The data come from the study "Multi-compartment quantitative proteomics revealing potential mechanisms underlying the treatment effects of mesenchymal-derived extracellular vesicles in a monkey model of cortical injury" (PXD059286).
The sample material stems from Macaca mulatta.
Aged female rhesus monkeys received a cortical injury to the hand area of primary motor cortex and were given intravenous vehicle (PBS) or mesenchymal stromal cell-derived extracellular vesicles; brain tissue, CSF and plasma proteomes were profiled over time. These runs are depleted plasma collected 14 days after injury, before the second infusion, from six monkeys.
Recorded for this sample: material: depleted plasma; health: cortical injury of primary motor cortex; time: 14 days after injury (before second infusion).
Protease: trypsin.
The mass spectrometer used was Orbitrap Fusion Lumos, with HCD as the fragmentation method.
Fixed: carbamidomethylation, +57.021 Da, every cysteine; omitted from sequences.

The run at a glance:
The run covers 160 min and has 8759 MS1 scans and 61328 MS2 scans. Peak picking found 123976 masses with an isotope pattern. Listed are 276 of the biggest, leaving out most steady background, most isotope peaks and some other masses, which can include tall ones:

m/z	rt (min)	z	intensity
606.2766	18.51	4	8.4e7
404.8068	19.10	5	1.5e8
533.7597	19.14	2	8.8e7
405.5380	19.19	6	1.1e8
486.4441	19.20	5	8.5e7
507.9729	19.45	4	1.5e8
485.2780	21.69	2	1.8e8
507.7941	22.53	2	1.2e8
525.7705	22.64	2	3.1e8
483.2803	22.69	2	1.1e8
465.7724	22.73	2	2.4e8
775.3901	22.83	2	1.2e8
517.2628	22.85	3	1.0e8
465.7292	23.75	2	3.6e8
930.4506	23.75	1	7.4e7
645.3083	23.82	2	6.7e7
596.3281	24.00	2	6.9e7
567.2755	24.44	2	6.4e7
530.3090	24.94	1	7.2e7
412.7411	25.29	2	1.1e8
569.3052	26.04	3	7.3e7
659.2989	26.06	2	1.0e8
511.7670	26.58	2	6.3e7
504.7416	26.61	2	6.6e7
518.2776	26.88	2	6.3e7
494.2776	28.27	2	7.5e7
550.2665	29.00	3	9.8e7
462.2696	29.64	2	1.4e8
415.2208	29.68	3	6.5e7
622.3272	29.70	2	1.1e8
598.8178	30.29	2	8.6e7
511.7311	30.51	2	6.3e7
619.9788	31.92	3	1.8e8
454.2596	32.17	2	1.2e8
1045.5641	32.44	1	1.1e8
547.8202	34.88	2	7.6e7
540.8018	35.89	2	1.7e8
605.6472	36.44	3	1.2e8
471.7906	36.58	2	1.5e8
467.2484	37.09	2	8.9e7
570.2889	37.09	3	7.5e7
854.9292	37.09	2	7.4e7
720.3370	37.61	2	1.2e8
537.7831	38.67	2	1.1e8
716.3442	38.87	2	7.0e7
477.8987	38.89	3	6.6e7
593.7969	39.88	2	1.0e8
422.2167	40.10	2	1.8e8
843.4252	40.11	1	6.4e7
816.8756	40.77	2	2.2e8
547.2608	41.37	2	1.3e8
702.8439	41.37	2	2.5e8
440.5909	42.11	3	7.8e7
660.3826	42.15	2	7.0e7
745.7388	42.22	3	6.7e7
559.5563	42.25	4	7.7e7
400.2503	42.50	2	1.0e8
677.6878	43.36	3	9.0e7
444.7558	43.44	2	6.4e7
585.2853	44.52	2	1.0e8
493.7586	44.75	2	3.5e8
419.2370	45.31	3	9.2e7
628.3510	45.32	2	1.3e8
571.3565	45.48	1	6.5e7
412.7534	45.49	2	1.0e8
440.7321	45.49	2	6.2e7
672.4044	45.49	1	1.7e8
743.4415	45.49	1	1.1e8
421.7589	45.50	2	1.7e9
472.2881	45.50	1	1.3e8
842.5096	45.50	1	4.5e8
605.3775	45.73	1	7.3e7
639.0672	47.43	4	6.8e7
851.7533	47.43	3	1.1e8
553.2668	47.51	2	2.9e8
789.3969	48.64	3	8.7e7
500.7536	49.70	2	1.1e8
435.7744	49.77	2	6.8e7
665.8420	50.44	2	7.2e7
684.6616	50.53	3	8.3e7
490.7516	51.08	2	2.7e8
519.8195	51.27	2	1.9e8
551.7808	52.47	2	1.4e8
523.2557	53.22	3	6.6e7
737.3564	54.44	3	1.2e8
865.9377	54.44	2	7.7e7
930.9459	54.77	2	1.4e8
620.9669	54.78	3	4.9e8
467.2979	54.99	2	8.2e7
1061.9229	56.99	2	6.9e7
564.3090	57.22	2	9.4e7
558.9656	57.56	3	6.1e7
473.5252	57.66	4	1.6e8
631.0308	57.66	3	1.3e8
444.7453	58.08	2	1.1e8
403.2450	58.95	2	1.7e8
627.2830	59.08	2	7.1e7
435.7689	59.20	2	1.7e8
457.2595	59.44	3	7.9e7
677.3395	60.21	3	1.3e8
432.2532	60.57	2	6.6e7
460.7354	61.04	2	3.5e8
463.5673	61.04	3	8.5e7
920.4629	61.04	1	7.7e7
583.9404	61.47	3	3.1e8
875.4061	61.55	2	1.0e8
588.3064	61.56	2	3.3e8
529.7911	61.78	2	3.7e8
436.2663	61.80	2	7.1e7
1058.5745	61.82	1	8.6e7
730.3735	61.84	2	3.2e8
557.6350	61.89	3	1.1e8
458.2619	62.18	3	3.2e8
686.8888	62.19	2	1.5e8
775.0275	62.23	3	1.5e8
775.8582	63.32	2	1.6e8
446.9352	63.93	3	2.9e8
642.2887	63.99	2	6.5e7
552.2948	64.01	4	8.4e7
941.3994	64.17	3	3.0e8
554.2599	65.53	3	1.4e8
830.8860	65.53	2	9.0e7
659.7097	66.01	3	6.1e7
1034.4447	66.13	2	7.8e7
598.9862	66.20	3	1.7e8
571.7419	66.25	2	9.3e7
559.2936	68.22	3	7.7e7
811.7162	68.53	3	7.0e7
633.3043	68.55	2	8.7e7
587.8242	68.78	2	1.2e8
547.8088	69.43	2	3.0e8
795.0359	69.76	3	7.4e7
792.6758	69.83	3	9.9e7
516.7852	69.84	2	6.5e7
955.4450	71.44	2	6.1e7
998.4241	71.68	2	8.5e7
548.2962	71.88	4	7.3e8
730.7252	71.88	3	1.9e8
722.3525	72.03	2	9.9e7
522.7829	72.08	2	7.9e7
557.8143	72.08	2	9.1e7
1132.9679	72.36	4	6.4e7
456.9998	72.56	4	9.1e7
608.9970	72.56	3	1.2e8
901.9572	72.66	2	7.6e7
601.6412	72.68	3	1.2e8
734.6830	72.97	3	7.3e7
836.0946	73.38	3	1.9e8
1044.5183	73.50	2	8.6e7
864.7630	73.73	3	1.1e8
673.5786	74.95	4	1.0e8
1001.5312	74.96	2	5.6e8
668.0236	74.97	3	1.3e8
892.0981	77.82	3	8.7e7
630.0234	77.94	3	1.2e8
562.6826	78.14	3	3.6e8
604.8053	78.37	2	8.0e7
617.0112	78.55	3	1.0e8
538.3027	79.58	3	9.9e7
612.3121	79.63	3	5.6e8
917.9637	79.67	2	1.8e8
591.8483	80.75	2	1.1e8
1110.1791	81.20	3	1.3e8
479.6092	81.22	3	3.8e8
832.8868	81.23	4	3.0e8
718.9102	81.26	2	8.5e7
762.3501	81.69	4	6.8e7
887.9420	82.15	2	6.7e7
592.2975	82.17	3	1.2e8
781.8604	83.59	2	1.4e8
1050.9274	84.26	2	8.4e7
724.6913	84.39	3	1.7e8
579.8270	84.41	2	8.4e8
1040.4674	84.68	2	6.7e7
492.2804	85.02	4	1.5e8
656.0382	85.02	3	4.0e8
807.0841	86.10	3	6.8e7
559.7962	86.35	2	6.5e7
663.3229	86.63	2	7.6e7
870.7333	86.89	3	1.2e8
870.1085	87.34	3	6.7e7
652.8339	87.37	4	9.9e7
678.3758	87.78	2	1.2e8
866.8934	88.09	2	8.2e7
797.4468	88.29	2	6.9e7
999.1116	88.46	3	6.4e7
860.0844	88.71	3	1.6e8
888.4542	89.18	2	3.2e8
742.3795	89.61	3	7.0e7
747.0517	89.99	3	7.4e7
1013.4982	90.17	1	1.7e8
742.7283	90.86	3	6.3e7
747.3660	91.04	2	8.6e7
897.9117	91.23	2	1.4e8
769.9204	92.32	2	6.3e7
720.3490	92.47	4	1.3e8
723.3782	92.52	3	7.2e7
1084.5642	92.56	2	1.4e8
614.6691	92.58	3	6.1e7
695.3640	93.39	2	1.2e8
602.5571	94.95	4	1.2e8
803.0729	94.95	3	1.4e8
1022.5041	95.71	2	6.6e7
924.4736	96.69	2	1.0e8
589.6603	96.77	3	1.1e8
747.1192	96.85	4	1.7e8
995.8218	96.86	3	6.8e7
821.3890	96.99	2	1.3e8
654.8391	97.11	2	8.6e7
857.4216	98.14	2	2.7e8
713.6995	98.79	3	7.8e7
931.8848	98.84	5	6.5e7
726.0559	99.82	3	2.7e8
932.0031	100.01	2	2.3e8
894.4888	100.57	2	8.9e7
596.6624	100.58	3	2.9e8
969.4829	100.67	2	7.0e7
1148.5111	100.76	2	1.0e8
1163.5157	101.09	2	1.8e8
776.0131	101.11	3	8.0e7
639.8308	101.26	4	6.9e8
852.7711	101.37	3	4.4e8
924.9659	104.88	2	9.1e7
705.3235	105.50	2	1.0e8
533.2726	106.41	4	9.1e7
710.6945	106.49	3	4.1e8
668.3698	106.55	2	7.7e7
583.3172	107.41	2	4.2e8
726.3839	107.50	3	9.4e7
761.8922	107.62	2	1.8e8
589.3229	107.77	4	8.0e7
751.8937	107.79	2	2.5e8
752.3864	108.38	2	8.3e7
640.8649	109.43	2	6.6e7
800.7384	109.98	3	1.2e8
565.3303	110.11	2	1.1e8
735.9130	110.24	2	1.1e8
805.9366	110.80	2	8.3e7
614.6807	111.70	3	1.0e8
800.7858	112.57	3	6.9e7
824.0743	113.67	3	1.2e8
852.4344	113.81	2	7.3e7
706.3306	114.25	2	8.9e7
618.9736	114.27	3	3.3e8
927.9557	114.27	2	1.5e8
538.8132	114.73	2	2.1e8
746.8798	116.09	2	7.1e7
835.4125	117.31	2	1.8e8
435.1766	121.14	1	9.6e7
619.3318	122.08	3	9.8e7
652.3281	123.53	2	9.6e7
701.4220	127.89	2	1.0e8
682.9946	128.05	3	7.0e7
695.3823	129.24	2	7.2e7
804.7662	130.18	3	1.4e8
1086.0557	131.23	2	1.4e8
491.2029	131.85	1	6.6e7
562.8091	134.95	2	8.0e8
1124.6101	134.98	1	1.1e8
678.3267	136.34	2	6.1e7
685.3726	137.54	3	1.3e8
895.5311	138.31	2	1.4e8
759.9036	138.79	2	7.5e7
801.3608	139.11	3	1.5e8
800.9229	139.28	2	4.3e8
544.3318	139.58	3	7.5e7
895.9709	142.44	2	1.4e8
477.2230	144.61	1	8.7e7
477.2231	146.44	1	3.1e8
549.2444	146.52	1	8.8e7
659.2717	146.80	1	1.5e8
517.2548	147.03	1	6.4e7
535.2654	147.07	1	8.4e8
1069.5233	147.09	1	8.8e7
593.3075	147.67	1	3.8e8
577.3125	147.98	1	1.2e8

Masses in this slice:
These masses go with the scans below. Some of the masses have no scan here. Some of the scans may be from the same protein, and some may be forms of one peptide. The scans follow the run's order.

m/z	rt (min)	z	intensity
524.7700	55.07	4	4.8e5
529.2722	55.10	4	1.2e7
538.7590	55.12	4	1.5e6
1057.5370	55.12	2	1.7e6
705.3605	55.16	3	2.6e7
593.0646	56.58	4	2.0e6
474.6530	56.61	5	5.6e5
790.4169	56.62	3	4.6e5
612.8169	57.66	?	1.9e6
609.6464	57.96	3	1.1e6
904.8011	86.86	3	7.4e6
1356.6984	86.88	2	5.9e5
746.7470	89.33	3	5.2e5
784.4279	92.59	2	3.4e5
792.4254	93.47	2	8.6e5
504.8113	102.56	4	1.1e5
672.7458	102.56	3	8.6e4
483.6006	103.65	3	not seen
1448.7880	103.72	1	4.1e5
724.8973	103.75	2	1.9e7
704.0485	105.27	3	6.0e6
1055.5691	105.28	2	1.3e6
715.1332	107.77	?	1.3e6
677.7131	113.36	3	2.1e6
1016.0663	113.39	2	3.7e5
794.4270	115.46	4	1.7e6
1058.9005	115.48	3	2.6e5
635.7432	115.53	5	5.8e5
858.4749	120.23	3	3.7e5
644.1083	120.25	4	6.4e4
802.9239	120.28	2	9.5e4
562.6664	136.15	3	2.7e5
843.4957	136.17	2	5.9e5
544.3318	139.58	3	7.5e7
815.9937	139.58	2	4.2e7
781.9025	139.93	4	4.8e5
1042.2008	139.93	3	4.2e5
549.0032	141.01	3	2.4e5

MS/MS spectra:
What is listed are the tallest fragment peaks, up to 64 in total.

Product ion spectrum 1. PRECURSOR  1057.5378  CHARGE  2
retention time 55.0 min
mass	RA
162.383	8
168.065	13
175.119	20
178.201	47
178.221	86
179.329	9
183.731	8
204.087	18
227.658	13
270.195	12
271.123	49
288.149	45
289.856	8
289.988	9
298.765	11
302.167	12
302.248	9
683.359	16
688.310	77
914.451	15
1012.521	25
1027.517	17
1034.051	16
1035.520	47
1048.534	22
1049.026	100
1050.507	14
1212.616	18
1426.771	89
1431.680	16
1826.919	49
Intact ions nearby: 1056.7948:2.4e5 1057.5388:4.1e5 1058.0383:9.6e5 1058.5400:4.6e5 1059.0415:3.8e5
Possible identities:
#1 MRPSTDTITVTVENSHGLR, probability 0.90
Annotation: {"1049.026": "precursor-NH3++", "1426.771": "y13+", "688.310": "b6+", "271.123": "b2-NH3+", "1826.919": "y17+", "288.149": "b2+", "1012.521": "y9+", "1048.534": "precursor-H2O++", "175.119": "y1+", "683.359": "y6+", "270.195": "y2-H2O+"}

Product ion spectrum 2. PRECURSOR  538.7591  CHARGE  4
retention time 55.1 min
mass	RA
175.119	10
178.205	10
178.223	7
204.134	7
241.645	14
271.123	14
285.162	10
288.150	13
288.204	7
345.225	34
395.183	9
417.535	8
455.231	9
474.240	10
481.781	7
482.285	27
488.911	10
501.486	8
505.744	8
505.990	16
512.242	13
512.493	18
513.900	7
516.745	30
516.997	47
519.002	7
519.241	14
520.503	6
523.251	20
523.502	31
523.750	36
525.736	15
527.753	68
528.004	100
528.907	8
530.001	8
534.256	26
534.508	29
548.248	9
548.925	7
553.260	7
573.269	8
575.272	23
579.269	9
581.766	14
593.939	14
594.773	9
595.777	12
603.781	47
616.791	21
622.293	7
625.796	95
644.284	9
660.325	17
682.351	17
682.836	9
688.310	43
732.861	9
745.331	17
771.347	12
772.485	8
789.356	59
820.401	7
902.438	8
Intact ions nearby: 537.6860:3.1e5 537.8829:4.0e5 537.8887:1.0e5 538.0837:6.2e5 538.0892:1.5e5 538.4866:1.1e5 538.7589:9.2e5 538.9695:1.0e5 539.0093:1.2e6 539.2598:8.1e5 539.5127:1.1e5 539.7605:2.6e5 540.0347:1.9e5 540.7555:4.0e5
Against scan 1, this peptide measures about 37.95 Da heavier. The peaks in common include that scan's b2+, b6+ and y1+.
Possible identities:
#1 MRPSTDTITVTVENSHGLR and a calcium ion in place of two protons (+37.947 Da), position not fixed by the fragments, probability 0.90
Annotation: {"625.796": "y11++", "789.356": "b7+", "688.310": "b6+", "345.225": "y3+", "534.508": "precursor-NH3++++", "482.285": "y4+", "534.256": "precursor-H2O++++", "575.272": "y10++", "616.791": "y11-H2O++", "525.736": "y9++", "271.123": "b2-NH3+", "241.645": "y4++", "288.150": "b2+", "771.347": "b7-H2O+", "175.119": "y1+", "285.162": "y5++", "488.911": "y13+++", "395.183": "b7++", "455.231": "y12+++", "732.861": "y13++", "417.535": "y11+++", "902.438": "b8+", "288.204": "y2+", "622.293": "y17+++"}

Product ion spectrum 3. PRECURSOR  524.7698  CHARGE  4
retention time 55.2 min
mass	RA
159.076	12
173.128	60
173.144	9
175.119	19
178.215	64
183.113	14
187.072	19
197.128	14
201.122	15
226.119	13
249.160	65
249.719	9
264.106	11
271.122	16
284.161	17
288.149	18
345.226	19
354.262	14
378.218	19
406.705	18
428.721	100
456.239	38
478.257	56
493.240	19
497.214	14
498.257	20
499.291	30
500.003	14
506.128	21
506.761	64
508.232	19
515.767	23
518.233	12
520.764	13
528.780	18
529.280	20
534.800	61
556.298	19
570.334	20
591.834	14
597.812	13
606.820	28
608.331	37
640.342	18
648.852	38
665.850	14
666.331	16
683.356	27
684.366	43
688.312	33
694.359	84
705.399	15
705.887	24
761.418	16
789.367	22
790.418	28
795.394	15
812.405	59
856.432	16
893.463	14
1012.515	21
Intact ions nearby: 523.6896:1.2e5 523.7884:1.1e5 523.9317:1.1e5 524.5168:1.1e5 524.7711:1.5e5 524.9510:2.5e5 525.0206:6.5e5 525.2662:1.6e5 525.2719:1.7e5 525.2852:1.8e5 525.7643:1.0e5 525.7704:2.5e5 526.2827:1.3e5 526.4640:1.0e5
Relative to scan 1, the neutral mass is about 18.01 Da lighter. Recurring here: scan 1's b2+, b6+, y1+, y6+ and y9+.
Possible identities:
#1 MRPSTDTIT[Dehydrated]VTVENSHGLR, probability 0.65
#2 MRPSTDT[Dehydrated]ITVTVENSHGLR, probability 0.15
#3 another sequence or form, probability 0.20
The peaks do not settle the modification site.
Annotation, taking the likeliest candidate: {"428.721": "y16++++", "506.761": "y9++", "812.405": "y7+", "456.239": "y8++", "688.312": "b6+", "683.356": "y6+", "789.367": "b7+", "1012.515": "y9+", "498.257": "y9-NH3++", "493.240": "b9++", "556.298": "y10++", "345.226": "y3+", "175.119": "y1+", "288.149": "b2+", "406.705": "y7++", "284.161": "int T[Dehydrated]VT", "856.432": "y16++", "666.331": "y6-NH3+", "271.122": "b2-NH3+", "893.463": "y8-H2O+", "597.812": "y11++"}

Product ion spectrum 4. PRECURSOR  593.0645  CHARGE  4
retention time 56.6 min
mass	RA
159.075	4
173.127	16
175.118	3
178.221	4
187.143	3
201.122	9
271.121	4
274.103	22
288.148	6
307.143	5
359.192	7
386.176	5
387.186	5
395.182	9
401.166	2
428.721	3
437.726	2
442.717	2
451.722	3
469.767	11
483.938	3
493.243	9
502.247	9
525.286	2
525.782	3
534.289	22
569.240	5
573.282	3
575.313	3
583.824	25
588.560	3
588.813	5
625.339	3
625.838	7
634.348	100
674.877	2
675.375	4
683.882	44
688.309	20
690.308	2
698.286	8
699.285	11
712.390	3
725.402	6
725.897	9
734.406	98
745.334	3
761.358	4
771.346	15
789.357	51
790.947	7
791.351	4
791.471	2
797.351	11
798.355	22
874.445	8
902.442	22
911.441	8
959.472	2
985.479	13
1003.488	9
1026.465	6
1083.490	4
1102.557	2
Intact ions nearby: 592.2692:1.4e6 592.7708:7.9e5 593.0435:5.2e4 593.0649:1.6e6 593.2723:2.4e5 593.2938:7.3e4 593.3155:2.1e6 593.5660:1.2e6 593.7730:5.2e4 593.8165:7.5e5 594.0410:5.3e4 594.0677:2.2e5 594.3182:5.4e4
Relative to scan 1, the neutral mass is about 255.17 Da heavier. Shared peaks include scan 1's b2+, b6+ and y1+.
Possible identities:
#1 MRPSTDTITVTVENSHGLRVR, probability 0.99
Annotation: {"634.348": "y11++", "734.406": "y13++", "789.357": "b7+", "683.882": "y12++", "583.824": "y10++", "902.442": "b8+", "534.289": "y9++", "688.309": "b6+", "173.127": "int TV-CO", "771.346": "b7-H2O+", "985.479": "b9-H2O+", "469.767": "y8++", "493.243": "b9-H2O++", "395.182": "b7++", "502.247": "b9++", "201.122": "int TV", "725.897": "y13-NH3++", "1003.488": "b9+", "874.445": "a8+", "790.947": "y14++", "625.838": "y11-NH3++", "725.402": "y13-H2O++", "288.148": "b2+", "386.176": "b7-H2O++", "588.813": "precursor-NH3++++", "675.375": "y12-NH3++", "271.121": "b2-NH3+", "761.358": "a7+", "588.560": "precursor-H2O++++", "575.313": "y10-NH3++", "625.339": "y11-H2O++", "175.118": "y1+", "573.282": "b5+", "451.722": "b8++", "442.717": "b8-H2O++", "1102.557": "b10+", "674.877": "y12-H2O++", "401.166": "int PSTD", "525.286": "y9-H2O++"}
Probably mixed in: TGDIVEFDCK/2 at m/z 592.27, with b2+ 159.075, b3+ 274.103, y2+ 307.143, b4+ 387.186, y4+ 569.240, y5+ 698.286, y6+ 797.351

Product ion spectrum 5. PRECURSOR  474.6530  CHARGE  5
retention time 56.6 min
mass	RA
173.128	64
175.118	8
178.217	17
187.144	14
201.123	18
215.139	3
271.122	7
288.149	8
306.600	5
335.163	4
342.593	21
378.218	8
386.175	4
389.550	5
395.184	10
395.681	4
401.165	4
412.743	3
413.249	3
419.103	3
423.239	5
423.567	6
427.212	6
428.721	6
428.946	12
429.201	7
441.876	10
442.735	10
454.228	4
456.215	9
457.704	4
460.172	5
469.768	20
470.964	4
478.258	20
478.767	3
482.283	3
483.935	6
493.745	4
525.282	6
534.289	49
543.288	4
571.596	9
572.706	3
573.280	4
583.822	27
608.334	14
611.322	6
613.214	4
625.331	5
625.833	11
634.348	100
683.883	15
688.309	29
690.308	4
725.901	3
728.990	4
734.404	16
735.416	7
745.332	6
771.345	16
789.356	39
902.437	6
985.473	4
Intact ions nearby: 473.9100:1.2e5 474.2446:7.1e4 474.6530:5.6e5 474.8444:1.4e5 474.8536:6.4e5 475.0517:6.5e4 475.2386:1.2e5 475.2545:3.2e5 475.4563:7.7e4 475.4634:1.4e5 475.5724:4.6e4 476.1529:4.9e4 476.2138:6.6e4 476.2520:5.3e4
Same neutral mass as scan 4, in a different charge state and at about the same time. Shared peaks include that scan's b8+, y1+, y8++, y9++, y10++, y11++, y12++ and y13++.
Possible identities:
#1 MRPSTDTITVTVENSHGLRVR, probability 0.99
Annotation: {"634.348": "y11++", "173.128": "int TV-CO", "534.289": "y9++", "789.356": "b7+", "688.309": "b6+", "583.822": "y10++", "469.768": "y8++", "201.123": "int TV", "771.345": "b7-H2O+", "734.404": "y13++", "683.883": "y12++", "187.144": "int TI-CO", "625.833": "y11-NH3++", "395.184": "b7++", "175.118": "y1+", "288.149": "b2+", "271.122": "b2-NH3+", "902.437": "b8+", "525.282": "y9-H2O++", "625.331": "y11-H2O++", "423.239": "y11+++", "389.550": "y10+++", "573.280": "b5+", "454.228": "b4-H2O+", "386.175": "b7-H2O++", "985.473": "b9-H2O+", "401.165": "int PSTD", "215.139": "int TI", "413.249": "y7++ iso1", "725.901": "y13-NH3++", "412.743": "y7++"}

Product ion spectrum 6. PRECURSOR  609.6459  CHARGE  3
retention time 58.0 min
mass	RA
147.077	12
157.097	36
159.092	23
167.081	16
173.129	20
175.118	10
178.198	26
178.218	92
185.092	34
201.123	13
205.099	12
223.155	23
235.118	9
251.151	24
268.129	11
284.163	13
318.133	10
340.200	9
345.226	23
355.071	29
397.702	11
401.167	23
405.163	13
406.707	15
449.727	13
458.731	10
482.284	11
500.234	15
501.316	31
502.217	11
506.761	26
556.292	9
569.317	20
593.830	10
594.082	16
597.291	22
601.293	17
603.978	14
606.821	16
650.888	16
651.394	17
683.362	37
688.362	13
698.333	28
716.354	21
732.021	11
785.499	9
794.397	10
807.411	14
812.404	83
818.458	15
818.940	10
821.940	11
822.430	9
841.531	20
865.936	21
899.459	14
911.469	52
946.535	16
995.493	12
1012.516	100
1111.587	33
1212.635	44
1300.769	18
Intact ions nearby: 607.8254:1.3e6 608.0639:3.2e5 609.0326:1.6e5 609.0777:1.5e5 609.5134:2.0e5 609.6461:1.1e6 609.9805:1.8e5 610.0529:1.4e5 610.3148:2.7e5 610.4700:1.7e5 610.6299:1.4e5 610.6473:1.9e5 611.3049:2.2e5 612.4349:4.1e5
Relative to scan 1, this peptide measures about 287.15 Da lighter. Recurring here: that scan's y1+, y6+ and y9+. Shifted by that mass: scan 1's b6+ to 401.167 (b4+ here).
Possible identities:
#1 PSTDTITVTVENSHGLR, probability 0.99
Annotation: {"1012.516": "y9+", "812.404": "y7+", "911.469": "y8+", "1212.635": "y11+", "683.362": "y6+", "157.097": "a2+", "185.092": "b2+", "1111.587": "y10+", "698.333": "b7-H2O+", "506.761": "y9++", "345.226": "y3+", "401.167": "b4+", "597.291": "b6-H2O+", "716.354": "b7+", "569.317": "y5+", "173.129": "int TV-CO", "606.821": "y11++", "167.081": "b2-H2O+", "406.707": "y7++", "603.978": "precursor-NH3+++", "405.163": "int STDT", "201.123": "int TV", "995.493": "y9-NH3+", "482.284": "y4+", "502.217": "b5+", "397.702": "y7-H2O++", "268.129": "b3-H2O+", "175.118": "y1+", "794.397": "y7-H2O+", "318.133": "int TDT", "556.292": "y10++"}

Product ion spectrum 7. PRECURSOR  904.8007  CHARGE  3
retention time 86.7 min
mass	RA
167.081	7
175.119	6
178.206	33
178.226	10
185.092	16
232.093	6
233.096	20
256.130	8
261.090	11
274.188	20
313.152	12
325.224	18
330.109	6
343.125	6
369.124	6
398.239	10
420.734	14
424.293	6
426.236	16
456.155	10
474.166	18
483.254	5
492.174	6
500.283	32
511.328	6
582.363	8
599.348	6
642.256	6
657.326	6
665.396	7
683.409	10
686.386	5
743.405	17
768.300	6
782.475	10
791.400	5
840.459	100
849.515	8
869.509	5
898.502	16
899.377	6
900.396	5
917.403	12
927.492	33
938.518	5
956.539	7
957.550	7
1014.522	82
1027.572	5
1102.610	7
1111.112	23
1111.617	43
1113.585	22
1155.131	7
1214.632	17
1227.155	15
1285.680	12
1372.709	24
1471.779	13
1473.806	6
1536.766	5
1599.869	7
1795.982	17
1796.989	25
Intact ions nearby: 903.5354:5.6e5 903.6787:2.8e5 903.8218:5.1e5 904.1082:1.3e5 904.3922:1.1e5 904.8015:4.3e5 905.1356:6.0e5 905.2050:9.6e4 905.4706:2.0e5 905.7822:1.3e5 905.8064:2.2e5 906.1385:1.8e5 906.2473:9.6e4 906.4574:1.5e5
Possible identities:
#1 EMSGSPASGIPVKVSATVSSPGSVPEVR, probability 0.99
Annotation: {"840.459": "y8+", "1014.522": "y10+", "1111.617": "y23++ iso1", "927.492": "y9+", "500.283": "y4+", "1796.989": "y18+ iso1", "1372.709": "y14+", "1111.112": "y23++", "1113.585": "y11+", "233.096": "a2+", "274.188": "y2+", "325.224": "int PVK", "474.166": "b5-H2O+", "1214.632": "y12+", "743.405": "y7+", "1795.982": "y18+", "898.502": "y18++", "185.092": "int SP", "426.236": "int PASGI", "420.734": "y8++", "1471.779": "y15+", "1285.680": "y13+", "917.403": "b10+", "313.152": "int GSPA", "261.090": "b2+", "256.130": "int SPA", "582.363": "int PVKVSA", "1102.610": "y23-NH3++", "167.081": "int SP-H2O", "1599.869": "y16+", "175.119": "y1+", "599.348": "y5+", "424.293": "int PVKV", "330.109": "b3-H2O+", "492.174": "b5+", "232.093": "int SGS", "511.328": "int PVKVS", "642.256": "b7-H2O+", "483.254": "y4-NH3+", "791.400": "b17-H2O++", "686.386": "y6+"}

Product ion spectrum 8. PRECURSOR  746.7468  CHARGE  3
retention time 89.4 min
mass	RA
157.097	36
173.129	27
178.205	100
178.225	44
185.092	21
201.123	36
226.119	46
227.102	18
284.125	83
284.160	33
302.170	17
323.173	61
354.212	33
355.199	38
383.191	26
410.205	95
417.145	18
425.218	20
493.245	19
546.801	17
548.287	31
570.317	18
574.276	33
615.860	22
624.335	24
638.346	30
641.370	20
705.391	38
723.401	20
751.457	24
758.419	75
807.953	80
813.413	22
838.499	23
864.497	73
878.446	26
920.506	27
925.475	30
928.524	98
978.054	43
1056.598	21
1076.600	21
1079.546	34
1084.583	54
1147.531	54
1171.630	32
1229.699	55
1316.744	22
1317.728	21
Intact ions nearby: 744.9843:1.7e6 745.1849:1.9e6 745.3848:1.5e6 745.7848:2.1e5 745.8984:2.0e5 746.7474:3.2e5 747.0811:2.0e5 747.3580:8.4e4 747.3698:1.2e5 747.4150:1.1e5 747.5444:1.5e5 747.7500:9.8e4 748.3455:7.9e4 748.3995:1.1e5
Possible identities:
#1 GPEVQLVAQSPWLKDSLSRK, probability 0.90
Annotation: {"928.524": "y16++", "284.125": "b3+", "807.953": "y14++", "758.419": "y13++", "864.497": "y15++", "1229.699": "y10+", "978.054": "y17++", "705.391": "y6+", "355.199": "a4+", "383.191": "b4+", "624.335": "b6+", "1316.744": "y11+", "723.401": "b7+", "493.245": "b5-H2O+"}

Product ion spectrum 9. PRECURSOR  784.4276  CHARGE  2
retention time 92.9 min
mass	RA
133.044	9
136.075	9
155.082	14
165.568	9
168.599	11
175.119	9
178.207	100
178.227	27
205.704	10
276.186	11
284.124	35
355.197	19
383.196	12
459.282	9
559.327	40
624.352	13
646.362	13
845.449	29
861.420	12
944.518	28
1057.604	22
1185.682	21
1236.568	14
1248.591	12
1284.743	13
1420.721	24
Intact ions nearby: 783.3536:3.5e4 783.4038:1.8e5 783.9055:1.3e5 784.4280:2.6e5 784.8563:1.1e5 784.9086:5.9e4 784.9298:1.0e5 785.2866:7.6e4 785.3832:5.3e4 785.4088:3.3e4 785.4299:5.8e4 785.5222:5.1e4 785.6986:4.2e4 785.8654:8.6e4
Relative to scan 8, the neutral mass is about 670.38 Da lighter. Recurring here: scan 8's b3+ and b4+. Moved by the same mass: that scan's y10+ to 559.327 (y4+ here), y11+ to 646.362 (y5+ here).
Possible identities:
#1 GPEVQLVAQSPW[Oxidation]LK, probability 0.65
#2 GPEVQLVAQSP[Oxidation]WLK, probability 0.10
#3 another sequence or form, probability 0.25
The peaks do not settle the modification site.
Annotation, taking the likeliest candidate: {"559.327": "y4+", "284.124": "b3+", "845.449": "y7+", "944.518": "y8+", "1057.604": "y9+", "1185.682": "y10+", "355.197": "a4+", "155.082": "b2+", "1284.743": "y11+", "646.362": "y5+", "383.196": "b4+"}

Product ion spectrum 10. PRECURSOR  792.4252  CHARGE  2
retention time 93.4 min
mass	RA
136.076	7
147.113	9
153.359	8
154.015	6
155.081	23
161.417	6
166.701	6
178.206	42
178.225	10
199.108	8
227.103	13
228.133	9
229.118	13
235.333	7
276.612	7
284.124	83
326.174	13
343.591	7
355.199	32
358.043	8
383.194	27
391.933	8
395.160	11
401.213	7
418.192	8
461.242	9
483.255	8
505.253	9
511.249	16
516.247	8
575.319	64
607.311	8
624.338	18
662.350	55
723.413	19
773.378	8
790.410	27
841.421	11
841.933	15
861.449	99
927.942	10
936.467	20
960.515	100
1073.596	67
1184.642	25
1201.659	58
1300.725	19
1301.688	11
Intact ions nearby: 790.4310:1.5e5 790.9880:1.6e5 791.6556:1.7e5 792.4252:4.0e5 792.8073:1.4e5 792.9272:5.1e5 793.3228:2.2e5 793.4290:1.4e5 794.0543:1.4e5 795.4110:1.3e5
Relative to scan 8, the neutral mass is about 654.38 Da lighter. Shared peaks include scan 8's b3+, b4+ and b6+. Moved by the same mass: that scan's y10+ to 575.319 (y4+ here), y11+ to 662.350 (y5+ here).
Possible identities:
#1 GPEVQLVAQSPW[Dioxidation]LK, probability 0.85
#2 another sequence or form, probability 0.15
Annotation: {"960.515": "y8+", "861.449": "y7+", "284.124": "b3+", "1073.596": "y9+", "575.319": "y4+", "1201.659": "y10+", "662.350": "y5+", "355.199": "a4+", "383.194": "b4+", "790.410": "y6+", "1184.642": "y10-NH3+", "155.081": "b2+", "1300.725": "y11+", "624.338": "b6+", "511.249": "b5+", "227.103": "int PE", "229.118": "int EV", "461.242": "y3-NH3+", "147.113": "y1+", "228.133": "int VQ", "773.378": "y6-NH3+", "607.311": "b6-NH3+", "483.255": "a5+", "516.247": "int SPW[Dioxidation]L", "199.108": "int PE-CO"}

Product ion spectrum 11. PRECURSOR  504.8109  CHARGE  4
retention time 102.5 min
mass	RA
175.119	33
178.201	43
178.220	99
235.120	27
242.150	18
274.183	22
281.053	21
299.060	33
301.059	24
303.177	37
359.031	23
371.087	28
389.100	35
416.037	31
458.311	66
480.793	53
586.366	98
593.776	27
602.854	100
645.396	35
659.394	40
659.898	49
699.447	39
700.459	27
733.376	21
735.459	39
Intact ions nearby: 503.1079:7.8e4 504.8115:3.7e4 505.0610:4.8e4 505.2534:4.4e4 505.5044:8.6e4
Possible identities:
#1 TKRHLVPGAPFLLQALVR, probability 0.90
Annotation: {"602.854": "b11++", "586.366": "y5+", "458.311": "y4+", "480.793": "b9++", "659.898": "b12++ iso1", "659.394": "b12++", "735.459": "b6+", "699.447": "y6+", "175.119": "y1+", "274.183": "y2+", "242.150": "int LQ"}

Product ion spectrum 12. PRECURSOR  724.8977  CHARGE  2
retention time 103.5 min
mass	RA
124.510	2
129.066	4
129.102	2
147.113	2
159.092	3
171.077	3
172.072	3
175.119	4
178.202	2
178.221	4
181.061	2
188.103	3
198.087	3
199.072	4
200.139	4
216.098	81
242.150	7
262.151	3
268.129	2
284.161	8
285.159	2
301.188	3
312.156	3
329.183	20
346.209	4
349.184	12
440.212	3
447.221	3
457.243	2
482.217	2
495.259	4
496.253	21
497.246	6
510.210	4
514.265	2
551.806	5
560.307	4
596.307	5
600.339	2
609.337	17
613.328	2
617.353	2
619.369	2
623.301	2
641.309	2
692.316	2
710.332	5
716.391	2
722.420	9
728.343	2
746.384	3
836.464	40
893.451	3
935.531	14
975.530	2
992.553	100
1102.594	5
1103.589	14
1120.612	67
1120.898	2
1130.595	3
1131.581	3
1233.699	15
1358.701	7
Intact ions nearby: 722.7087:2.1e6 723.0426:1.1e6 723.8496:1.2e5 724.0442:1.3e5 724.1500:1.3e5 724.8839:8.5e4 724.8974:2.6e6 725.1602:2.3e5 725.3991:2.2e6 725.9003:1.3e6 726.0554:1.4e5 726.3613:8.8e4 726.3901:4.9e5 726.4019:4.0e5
Possible identities:
#1 TNIQGVNLLFSSR, probability 0.99
Annotation: {"992.553": "y9+", "216.098": "b2+", "1120.612": "y10+", "836.464": "y7+", "496.253": "y4+", "329.183": "b3+", "609.337": "y5+", "1233.699": "y11+", "1103.589": "y10-NH3+", "935.531": "y8+", "349.184": "y3+", "722.420": "y6+", "242.150": "int IQ", "551.806": "y10-H2O++", "1102.594": "y10-H2O+", "596.307": "b6-NH3+", "199.072": "b2-NH3+", "175.119": "y1+", "188.103": "a2+", "312.156": "b3-NH3+", "440.212": "b4-NH3+", "198.087": "b2-H2O+", "262.151": "y2+", "301.188": "a3+", "617.353": "y11++", "457.243": "b4+", "975.530": "y9-NH3+", "514.265": "b5+", "613.328": "b6+", "716.391": "precursor-NH3++"}

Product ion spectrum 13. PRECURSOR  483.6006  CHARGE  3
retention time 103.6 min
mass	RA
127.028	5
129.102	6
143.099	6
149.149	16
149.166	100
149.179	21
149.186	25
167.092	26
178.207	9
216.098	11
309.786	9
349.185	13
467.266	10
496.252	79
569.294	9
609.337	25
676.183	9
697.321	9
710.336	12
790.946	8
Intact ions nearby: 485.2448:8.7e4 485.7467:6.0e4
The same neutral mass as scan 12, at another charge and at about the same time. Shared peaks include scan 12's b2+, y3+, y4+ and y5+.
Possible identities:
#1 TNIQGVNLLFSSR, probability 0.90
Annotation: {"496.252": "y4+", "609.337": "y5+", "349.185": "y3+", "710.336": "b7-NH3+", "216.098": "b2+"}

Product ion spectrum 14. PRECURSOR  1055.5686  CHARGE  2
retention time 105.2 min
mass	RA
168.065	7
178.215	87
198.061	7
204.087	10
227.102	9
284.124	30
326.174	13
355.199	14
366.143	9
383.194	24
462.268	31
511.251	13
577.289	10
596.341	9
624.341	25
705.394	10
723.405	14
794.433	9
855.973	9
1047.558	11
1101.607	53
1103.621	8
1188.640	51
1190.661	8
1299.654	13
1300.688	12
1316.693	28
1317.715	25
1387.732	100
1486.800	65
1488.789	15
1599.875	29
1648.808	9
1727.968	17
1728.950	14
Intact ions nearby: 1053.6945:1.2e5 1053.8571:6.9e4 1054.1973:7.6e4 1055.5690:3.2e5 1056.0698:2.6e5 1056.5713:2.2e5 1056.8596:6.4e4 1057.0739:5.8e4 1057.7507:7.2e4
Against scan 8, the neutral mass is about 128.10 Da lighter. Recurring here: scan 8's b3+, b4+, b6+ and b7+. Moved by the same mass: that scan's y6+ to 577.289 (y5+ here), y10+ to 1101.607 (y9+ here), y11+ to 1188.640 (y10+ here).
Possible identities:
#1 GPEVQLVAQSPWLKDSLSR, probability 0.99
Annotation: {"1387.732": "y12+", "1486.800": "y13+", "1101.607": "y9+", "1188.640": "y10+", "462.268": "y4+", "284.124": "b3+", "1599.875": "y14+", "1316.693": "y11+", "624.341": "b6+", "383.194": "b4+", "1727.968": "y15+", "723.405": "b7+", "355.199": "a4+", "511.251": "b5+", "1299.654": "y11-NH3+", "326.174": "int PEV", "577.289": "y5+", "705.394": "y6+", "596.341": "a6+", "855.973": "y15-NH3++", "794.433": "b8+", "227.102": "int PE"}

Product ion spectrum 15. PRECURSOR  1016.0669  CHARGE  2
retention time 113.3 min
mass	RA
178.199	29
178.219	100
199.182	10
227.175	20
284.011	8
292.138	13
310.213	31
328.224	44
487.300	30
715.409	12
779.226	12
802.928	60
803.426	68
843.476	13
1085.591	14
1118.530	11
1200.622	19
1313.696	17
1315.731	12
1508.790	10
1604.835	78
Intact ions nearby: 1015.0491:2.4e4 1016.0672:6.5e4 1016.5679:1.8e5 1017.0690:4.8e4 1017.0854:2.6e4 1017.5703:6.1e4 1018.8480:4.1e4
Possible identities:
#1 ILTVPGHLDEIQLDIQAR, probability 0.99
Annotation: {"1604.835": "y14+", "803.426": "y14++ iso1", "802.928": "y14++", "328.224": "b3+", "310.213": "b3-H2O+", "487.300": "y4+", "227.175": "b2+", "1200.622": "y10+", "1313.696": "y11+", "1085.591": "y9+", "843.476": "y7+", "292.138": "int PGH", "715.409": "y6+", "199.182": "a2+"}

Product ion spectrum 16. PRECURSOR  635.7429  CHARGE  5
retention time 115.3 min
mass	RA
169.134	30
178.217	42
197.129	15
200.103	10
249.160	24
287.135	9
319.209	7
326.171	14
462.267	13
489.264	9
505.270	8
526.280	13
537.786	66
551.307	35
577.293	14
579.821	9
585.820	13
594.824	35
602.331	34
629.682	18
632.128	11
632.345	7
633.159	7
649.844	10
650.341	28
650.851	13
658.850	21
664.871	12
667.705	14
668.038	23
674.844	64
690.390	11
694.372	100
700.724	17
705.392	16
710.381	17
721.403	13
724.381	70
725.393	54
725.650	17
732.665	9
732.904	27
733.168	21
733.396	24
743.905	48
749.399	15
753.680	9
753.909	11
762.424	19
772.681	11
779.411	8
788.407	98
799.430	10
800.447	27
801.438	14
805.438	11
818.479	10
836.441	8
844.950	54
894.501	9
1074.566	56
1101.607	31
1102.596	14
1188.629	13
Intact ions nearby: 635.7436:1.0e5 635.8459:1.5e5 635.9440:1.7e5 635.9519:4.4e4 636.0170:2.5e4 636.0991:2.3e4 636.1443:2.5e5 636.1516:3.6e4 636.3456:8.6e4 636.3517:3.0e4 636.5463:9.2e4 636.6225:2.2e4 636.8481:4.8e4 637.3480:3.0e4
Relative to scan 14, the neutral mass is about 1064.56 Da heavier. Recurring here: that scan's y4+, y5+, y6+, y9+ and y10+.
Possible identities:
#1 SCGLHQLLRGPEVQLVAQSPWLKDSLSR, probability 0.90
Annotation: {"694.372": "y12++", "788.407": "b14++", "724.381": "b13++", "674.844": "b12++", "844.950": "b15++", "743.905": "y13++", "551.307": "y9++", "594.824": "y10++", "1101.607": "y9+", "650.341": "y11-NH3++", "800.447": "y14++", "658.850": "y11++", "705.392": "y6+", "577.293": "y5+", "326.171": "int PEV", "1188.629": "y10+", "462.267": "y4+", "585.820": "y10-H2O++", "818.479": "y7+", "649.844": "y11-H2O++", "200.103": "int AQ", "287.135": "int AQS", "836.441": "b15-NH3++"}

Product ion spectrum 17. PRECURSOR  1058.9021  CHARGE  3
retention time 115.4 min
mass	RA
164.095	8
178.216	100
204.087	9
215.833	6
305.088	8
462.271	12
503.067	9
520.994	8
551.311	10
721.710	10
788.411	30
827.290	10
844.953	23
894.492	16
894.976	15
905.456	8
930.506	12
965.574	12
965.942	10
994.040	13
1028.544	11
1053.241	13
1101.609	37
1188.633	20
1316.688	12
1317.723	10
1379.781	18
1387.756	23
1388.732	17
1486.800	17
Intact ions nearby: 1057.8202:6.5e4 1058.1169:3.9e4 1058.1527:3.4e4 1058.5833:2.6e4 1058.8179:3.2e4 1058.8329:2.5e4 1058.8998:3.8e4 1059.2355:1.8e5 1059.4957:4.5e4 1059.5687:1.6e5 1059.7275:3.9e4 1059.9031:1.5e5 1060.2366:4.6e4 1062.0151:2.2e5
Same neutral mass as scan 16, at another charge and at about the same time. Shared peaks include scan 16's b14++, b15++, y4+, y9+, y9++ and y10+.
Possible identities:
#1 SCGLHQLLRGPEVQLVAQSPWLKDSLSR, probability 0.90
Annotation: {"1101.609": "y9+", "788.411": "b14++", "844.953": "b15++", "1387.756": "y12+", "1188.633": "y10+", "1486.800": "y13+", "894.492": "b16++", "1053.241": "precursor-NH3+++", "994.040": "b18++", "462.271": "y4+", "1316.688": "y11+", "1028.544": "b19-H2O++", "551.311": "y9++", "305.088": "b3+"}

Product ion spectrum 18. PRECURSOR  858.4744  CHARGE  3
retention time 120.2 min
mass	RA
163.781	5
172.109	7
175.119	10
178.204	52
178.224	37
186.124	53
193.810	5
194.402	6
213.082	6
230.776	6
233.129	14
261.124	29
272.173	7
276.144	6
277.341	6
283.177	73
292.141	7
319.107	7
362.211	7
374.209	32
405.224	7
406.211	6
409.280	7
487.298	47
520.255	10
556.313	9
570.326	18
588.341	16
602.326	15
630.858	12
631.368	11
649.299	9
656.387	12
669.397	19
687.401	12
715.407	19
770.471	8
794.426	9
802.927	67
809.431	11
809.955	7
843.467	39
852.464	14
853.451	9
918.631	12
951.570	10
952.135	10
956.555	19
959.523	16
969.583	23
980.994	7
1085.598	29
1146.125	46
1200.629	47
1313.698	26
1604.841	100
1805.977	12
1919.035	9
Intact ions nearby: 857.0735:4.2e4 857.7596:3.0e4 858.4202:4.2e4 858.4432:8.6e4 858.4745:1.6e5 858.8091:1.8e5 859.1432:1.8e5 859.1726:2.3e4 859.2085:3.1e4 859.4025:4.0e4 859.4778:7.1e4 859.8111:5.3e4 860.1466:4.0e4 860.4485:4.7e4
Relative to scan 15, this peptide measures about 542.28 Da heavier. Shared peaks include scan 15's y4+, y6+, y7+, y9+, y10+, y11+, y14+ and y14++.
Possible identities:
#1 PGKPYILTVPGHLDEIQLDIQAR, probability 0.99
Annotation: {"1604.841": "y14+", "283.177": "b3+", "802.927": "y14++", "186.124": "int GK", "1200.629": "y10+", "487.298": "y4+", "1146.125": "y20++", "843.467": "y7+", "374.209": "y3+", "261.124": "int PY", "1085.598": "y9+", "1313.698": "y11+", "969.583": "b9+", "715.407": "y6+", "956.555": "y8+", "959.523": "y17++", "588.341": "int PYILT", "602.326": "y5+", "233.129": "int PY-CO", "852.464": "y15++", "656.387": "b6+", "687.401": "b13++", "630.858": "b12++", "809.431": "b15++", "520.255": "int PGHLD", "175.119": "y1+", "951.570": "b9-H2O+", "649.299": "int PGHLDE", "405.224": "int PGHL", "292.141": "int PGH"}

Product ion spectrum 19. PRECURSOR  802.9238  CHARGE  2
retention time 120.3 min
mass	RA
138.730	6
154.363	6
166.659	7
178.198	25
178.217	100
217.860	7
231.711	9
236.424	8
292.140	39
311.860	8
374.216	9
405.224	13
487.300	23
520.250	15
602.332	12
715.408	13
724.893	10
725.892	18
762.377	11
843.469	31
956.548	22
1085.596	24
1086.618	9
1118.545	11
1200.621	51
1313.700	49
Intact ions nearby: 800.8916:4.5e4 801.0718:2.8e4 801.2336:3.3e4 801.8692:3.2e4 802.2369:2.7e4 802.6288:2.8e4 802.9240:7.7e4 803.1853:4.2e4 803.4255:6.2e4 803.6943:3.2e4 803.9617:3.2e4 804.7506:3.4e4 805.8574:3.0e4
Against scan 15, the neutral mass is about 426.29 Da lighter. Shared peaks include that scan's y4+, y6+, y7+, y9+, y10+ and y11+.
Possible identities:
#1 PGHLDEIQLDIQAR, probability 0.99
Annotation: {"1200.621": "y10+", "1313.700": "y11+", "292.140": "b3+", "843.469": "y7+", "1085.596": "y9+", "487.300": "y4+", "956.548": "y8+", "725.892": "y12++", "520.250": "b5+", "405.224": "b4+", "715.408": "y6+", "602.332": "y5+", "762.377": "b7+", "1118.545": "b10+", "374.216": "y3+"}

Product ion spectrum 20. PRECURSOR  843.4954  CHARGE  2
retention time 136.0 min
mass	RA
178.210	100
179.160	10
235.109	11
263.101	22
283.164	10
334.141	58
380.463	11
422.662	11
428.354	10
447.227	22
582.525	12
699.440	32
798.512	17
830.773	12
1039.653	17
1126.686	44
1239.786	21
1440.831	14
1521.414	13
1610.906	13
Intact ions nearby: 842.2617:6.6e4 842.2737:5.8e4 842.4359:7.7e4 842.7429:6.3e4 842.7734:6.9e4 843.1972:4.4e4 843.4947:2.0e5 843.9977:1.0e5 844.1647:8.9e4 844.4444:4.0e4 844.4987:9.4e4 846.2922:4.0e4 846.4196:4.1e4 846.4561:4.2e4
Possible identities:
#1 DFALLSLQVPLKDVK, probability 0.99
Annotation: {"334.141": "b3+", "1126.686": "y10+", "699.440": "y6+", "263.101": "b2+", "447.227": "b4+", "1239.786": "y11+", "798.512": "y7+", "1039.653": "y9+", "1440.831": "b13+", "235.109": "a2+"}

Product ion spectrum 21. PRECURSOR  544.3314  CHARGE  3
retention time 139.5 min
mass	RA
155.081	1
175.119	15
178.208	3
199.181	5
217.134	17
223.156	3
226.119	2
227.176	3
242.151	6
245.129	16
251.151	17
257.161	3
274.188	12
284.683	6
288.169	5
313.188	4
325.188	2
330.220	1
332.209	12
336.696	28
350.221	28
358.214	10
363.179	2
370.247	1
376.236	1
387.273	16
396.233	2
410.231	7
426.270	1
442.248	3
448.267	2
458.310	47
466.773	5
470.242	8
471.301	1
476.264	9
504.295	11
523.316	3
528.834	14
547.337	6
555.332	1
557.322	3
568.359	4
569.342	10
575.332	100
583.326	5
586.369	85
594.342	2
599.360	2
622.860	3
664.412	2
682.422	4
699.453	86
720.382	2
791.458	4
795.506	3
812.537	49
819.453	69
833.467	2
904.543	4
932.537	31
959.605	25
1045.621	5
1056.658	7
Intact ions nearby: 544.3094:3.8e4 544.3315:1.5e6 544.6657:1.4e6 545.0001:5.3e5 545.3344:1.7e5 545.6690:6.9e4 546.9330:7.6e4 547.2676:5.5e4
Compared with scan 11, this peptide measures about 385.24 Da lighter. Shared peaks include scan 11's y1+, y2+, y4+, y5+ and y6+. Shifted by that mass, divided by the ion's charge: that scan's b6+ to 350.221 (b3+ here), b9++ to 288.169 (b6++ here), b11++ to 410.231 (b8++ here), b12++ to 466.773 (b9++ here).
Possible identities:
#1 HLVPGAPFLLQALVR, probability 0.99
Annotation: {"575.332": "b6+", "699.453": "y6+", "586.369": "y5+", "819.453": "b8+", "812.537": "y7+", "458.310": "y4+", "932.537": "b9+", "336.696": "b7++", "350.221": "b3+", "959.605": "y8+", "251.151": "b2+", "217.134": "int PF-CO", "245.129": "int PF", "387.273": "y3+", "175.119": "y1+", "528.834": "y9++", "274.188": "y2+", "332.209": "b3-H2O+", "504.295": "b5+", "358.214": "int PFL", "569.342": "y5-NH3+", "470.242": "int PGAPF", "410.231": "b8++", "1056.658": "y9+", "242.151": "int LQ", "547.337": "a6+", "1045.621": "b10+", "466.773": "b9++", "288.169": "b6++", "583.326": "int PGAPFL", "199.181": "int LL-CO", "682.422": "y6-NH3+", "791.458": "a8+", "904.543": "a9+", "313.188": "int LQA", "223.156": "a2+", "795.506": "y7-NH3+", "557.322": "b6-H2O+", "257.161": "y2-NH3+", "523.316": "b10++", "227.176": "int LL", "622.860": "b12++", "226.119": "int PGA", "325.188": "int VPGA", "599.360": "int PFLLQ", "426.270": "int LLQA", "370.247": "y3-NH3+", "471.301": "int PFLL", "155.081": "int PG"}

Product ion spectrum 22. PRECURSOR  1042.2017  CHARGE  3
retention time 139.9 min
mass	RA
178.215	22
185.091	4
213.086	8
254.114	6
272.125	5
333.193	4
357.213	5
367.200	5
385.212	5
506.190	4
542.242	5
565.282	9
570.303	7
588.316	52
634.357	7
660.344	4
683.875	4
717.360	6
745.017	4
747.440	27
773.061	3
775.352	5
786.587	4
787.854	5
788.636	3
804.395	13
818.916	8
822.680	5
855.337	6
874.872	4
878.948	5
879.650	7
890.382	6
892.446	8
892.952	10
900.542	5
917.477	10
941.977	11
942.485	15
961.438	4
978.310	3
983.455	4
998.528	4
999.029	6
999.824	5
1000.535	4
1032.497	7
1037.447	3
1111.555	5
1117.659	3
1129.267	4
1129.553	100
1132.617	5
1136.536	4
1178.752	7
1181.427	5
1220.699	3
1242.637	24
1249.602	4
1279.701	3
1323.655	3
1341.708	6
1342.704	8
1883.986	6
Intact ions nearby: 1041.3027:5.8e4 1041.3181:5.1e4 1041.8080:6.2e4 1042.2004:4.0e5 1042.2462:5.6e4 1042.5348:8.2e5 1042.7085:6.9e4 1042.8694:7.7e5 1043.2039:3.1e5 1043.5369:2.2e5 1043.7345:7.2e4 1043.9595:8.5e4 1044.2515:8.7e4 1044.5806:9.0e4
Possible identities:
#1 KKDVYLPSSIFQDDFVIPDISEPGTWK, probability 0.90
Annotation: {"1129.553": "y10+", "588.316": "y5+", "747.440": "b6+", "1242.637": "y11+", "942.485": "b16++ iso1", "804.395": "y7+", "941.977": "b16++", "892.952": "b15++ iso1", "917.477": "y8+", "565.282": "y10++", "892.446": "b15++", "818.916": "b14++", "213.086": "int PD", "1342.704": "y12+ iso1", "1032.497": "y9+", "634.357": "b5+", "570.303": "y5-H2O+", "1341.708": "y12+", "254.114": "int PSS-H2O", "999.029": "b17++ iso1", "717.360": "y6+", "272.125": "int PSS", "385.212": "int LPSS", "1111.555": "y10-H2O+", "506.190": "int FQDD", "333.193": "y2+", "998.528": "b17++", "185.091": "int PS"}

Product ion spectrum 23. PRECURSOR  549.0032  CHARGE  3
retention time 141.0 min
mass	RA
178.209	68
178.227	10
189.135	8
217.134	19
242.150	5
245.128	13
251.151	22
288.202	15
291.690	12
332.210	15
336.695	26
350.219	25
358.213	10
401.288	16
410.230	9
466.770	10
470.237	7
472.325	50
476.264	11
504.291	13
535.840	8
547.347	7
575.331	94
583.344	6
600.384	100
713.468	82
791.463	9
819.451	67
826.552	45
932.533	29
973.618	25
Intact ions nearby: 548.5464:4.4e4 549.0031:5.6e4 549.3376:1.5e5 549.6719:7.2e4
Compared with scan 21, the neutral mass is about 14.02 Da heavier. Recurring here: that scan's b3+, b5+, b6+, b7++, b8+, b8++, b9+ and b9++. Moved by the same mass: scan 21's y1+ to 189.135, y2+ to 288.202, y3+ to 401.288, y4+ to 472.325, y5+ to 600.384.
Possible identities:
#1 HLVPGAPFLLQALVR[Methyl], probability 0.90
Annotation: {"600.384": "y5+", "575.331": "b6+", "713.468": "y6+", "819.451": "b8+", "472.325": "y4+", "826.552": "y7+", "932.533": "b9+", "336.695": "b7++", "350.219": "b3+", "973.618": "y8+", "251.151": "b2+", "217.134": "int PF-CO", "401.288": "y3+", "288.202": "y2+", "332.210": "b3-H2O+", "504.291": "b5+", "245.128": "int PF", "358.213": "int PFL", "466.770": "b9++", "791.463": "a8+", "410.230": "b8++", "535.840": "y9++", "189.135": "y1+", "470.237": "int PGAPF", "242.150": "int LQ"}

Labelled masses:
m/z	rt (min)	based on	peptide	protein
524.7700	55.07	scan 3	MRPSTDTIT[Dehydrated]VTVENSHGLR (site uncertain)	C4B
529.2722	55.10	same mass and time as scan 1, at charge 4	MRPSTDTITVTVENSHGLR	C4B
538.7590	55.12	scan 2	MRPSTDTITVTVENSHGLR with a calcium ion in place of two protons (+37.947 Da); the site is not settled	C4B
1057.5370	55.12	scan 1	MRPSTDTITVTVENSHGLR	C4B
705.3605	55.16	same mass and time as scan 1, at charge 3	MRPSTDTITVTVENSHGLR	C4B
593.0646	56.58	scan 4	MRPSTDTITVTVENSHGLRVR	C4B
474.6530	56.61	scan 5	MRPSTDTITVTVENSHGLRVR	C4B
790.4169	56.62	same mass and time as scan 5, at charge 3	MRPSTDTITVTVENSHGLRVR	C4B
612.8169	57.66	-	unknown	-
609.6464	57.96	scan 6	PSTDTITVTVENSHGLR	C4B
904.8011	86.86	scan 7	EMSGSPASGIPVKVSATVSSPGSVPEVR	C4B
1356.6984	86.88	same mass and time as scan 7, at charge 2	EMSGSPASGIPVKVSATVSSPGSVPEVR	C4B
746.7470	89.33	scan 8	GPEVQLVAQSPWLKDSLSRK	C4B
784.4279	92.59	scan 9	GPEVQLVAQSPW[Oxidation]LK (uncertain)	C4B, if the peptide is right
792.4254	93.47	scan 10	GPEVQLVAQSPW[Dioxidation]LK	C4B
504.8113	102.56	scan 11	TKRHLVPGAPFLLQALVR	C4B
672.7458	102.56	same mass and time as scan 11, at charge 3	TKRHLVPGAPFLLQALVR	C4B
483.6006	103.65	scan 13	TNIQGVNLLFSSR	C4B
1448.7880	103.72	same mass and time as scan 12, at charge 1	TNIQGVNLLFSSR	C4B
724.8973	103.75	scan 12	TNIQGVNLLFSSR	C4B
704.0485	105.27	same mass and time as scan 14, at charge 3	GPEVQLVAQSPWLKDSLSR	C4B
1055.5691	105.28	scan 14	GPEVQLVAQSPWLKDSLSR	C4B
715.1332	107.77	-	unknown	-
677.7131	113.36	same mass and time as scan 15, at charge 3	ILTVPGHLDEIQLDIQAR	C4B
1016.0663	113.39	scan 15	ILTVPGHLDEIQLDIQAR	C4B
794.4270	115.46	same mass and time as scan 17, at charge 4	SCGLHQLLRGPEVQLVAQSPWLKDSLSR	C4B
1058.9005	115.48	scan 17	SCGLHQLLRGPEVQLVAQSPWLKDSLSR	C4B
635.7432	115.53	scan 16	SCGLHQLLRGPEVQLVAQSPWLKDSLSR	C4B
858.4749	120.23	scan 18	PGKPYILTVPGHLDEIQLDIQAR	C4B
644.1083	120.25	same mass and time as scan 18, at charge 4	PGKPYILTVPGHLDEIQLDIQAR	C4B
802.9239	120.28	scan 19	PGHLDEIQLDIQAR	C4B
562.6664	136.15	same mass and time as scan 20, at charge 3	DFALLSLQVPLKDVK	C4B
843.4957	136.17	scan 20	DFALLSLQVPLKDVK	C4B
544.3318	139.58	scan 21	HLVPGAPFLLQALVR	C4B
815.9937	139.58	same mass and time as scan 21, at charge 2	HLVPGAPFLLQALVR	C4B
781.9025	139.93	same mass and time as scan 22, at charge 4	KKDVYLPSSIFQDDFVIPDISEPGTWK	C4B
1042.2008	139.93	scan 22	KKDVYLPSSIFQDDFVIPDISEPGTWK	C4B
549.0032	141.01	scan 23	HLVPGAPFLLQALVR[Methyl]	C4B

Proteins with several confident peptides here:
- Scans 1, 2, 3, 4, 5, 6, 7, 8, 10, 11, 12, 13, 14, 15, 16, 17, 18, 19, 20, 21, 22 and 23: 16 peptides of Complement C4-B preproprotein (C4B, H9YW54). These scans cover residues 81-137, 167-214, 247-269 and 374-419 of its 1744 residues. Scan 9 may belong here too.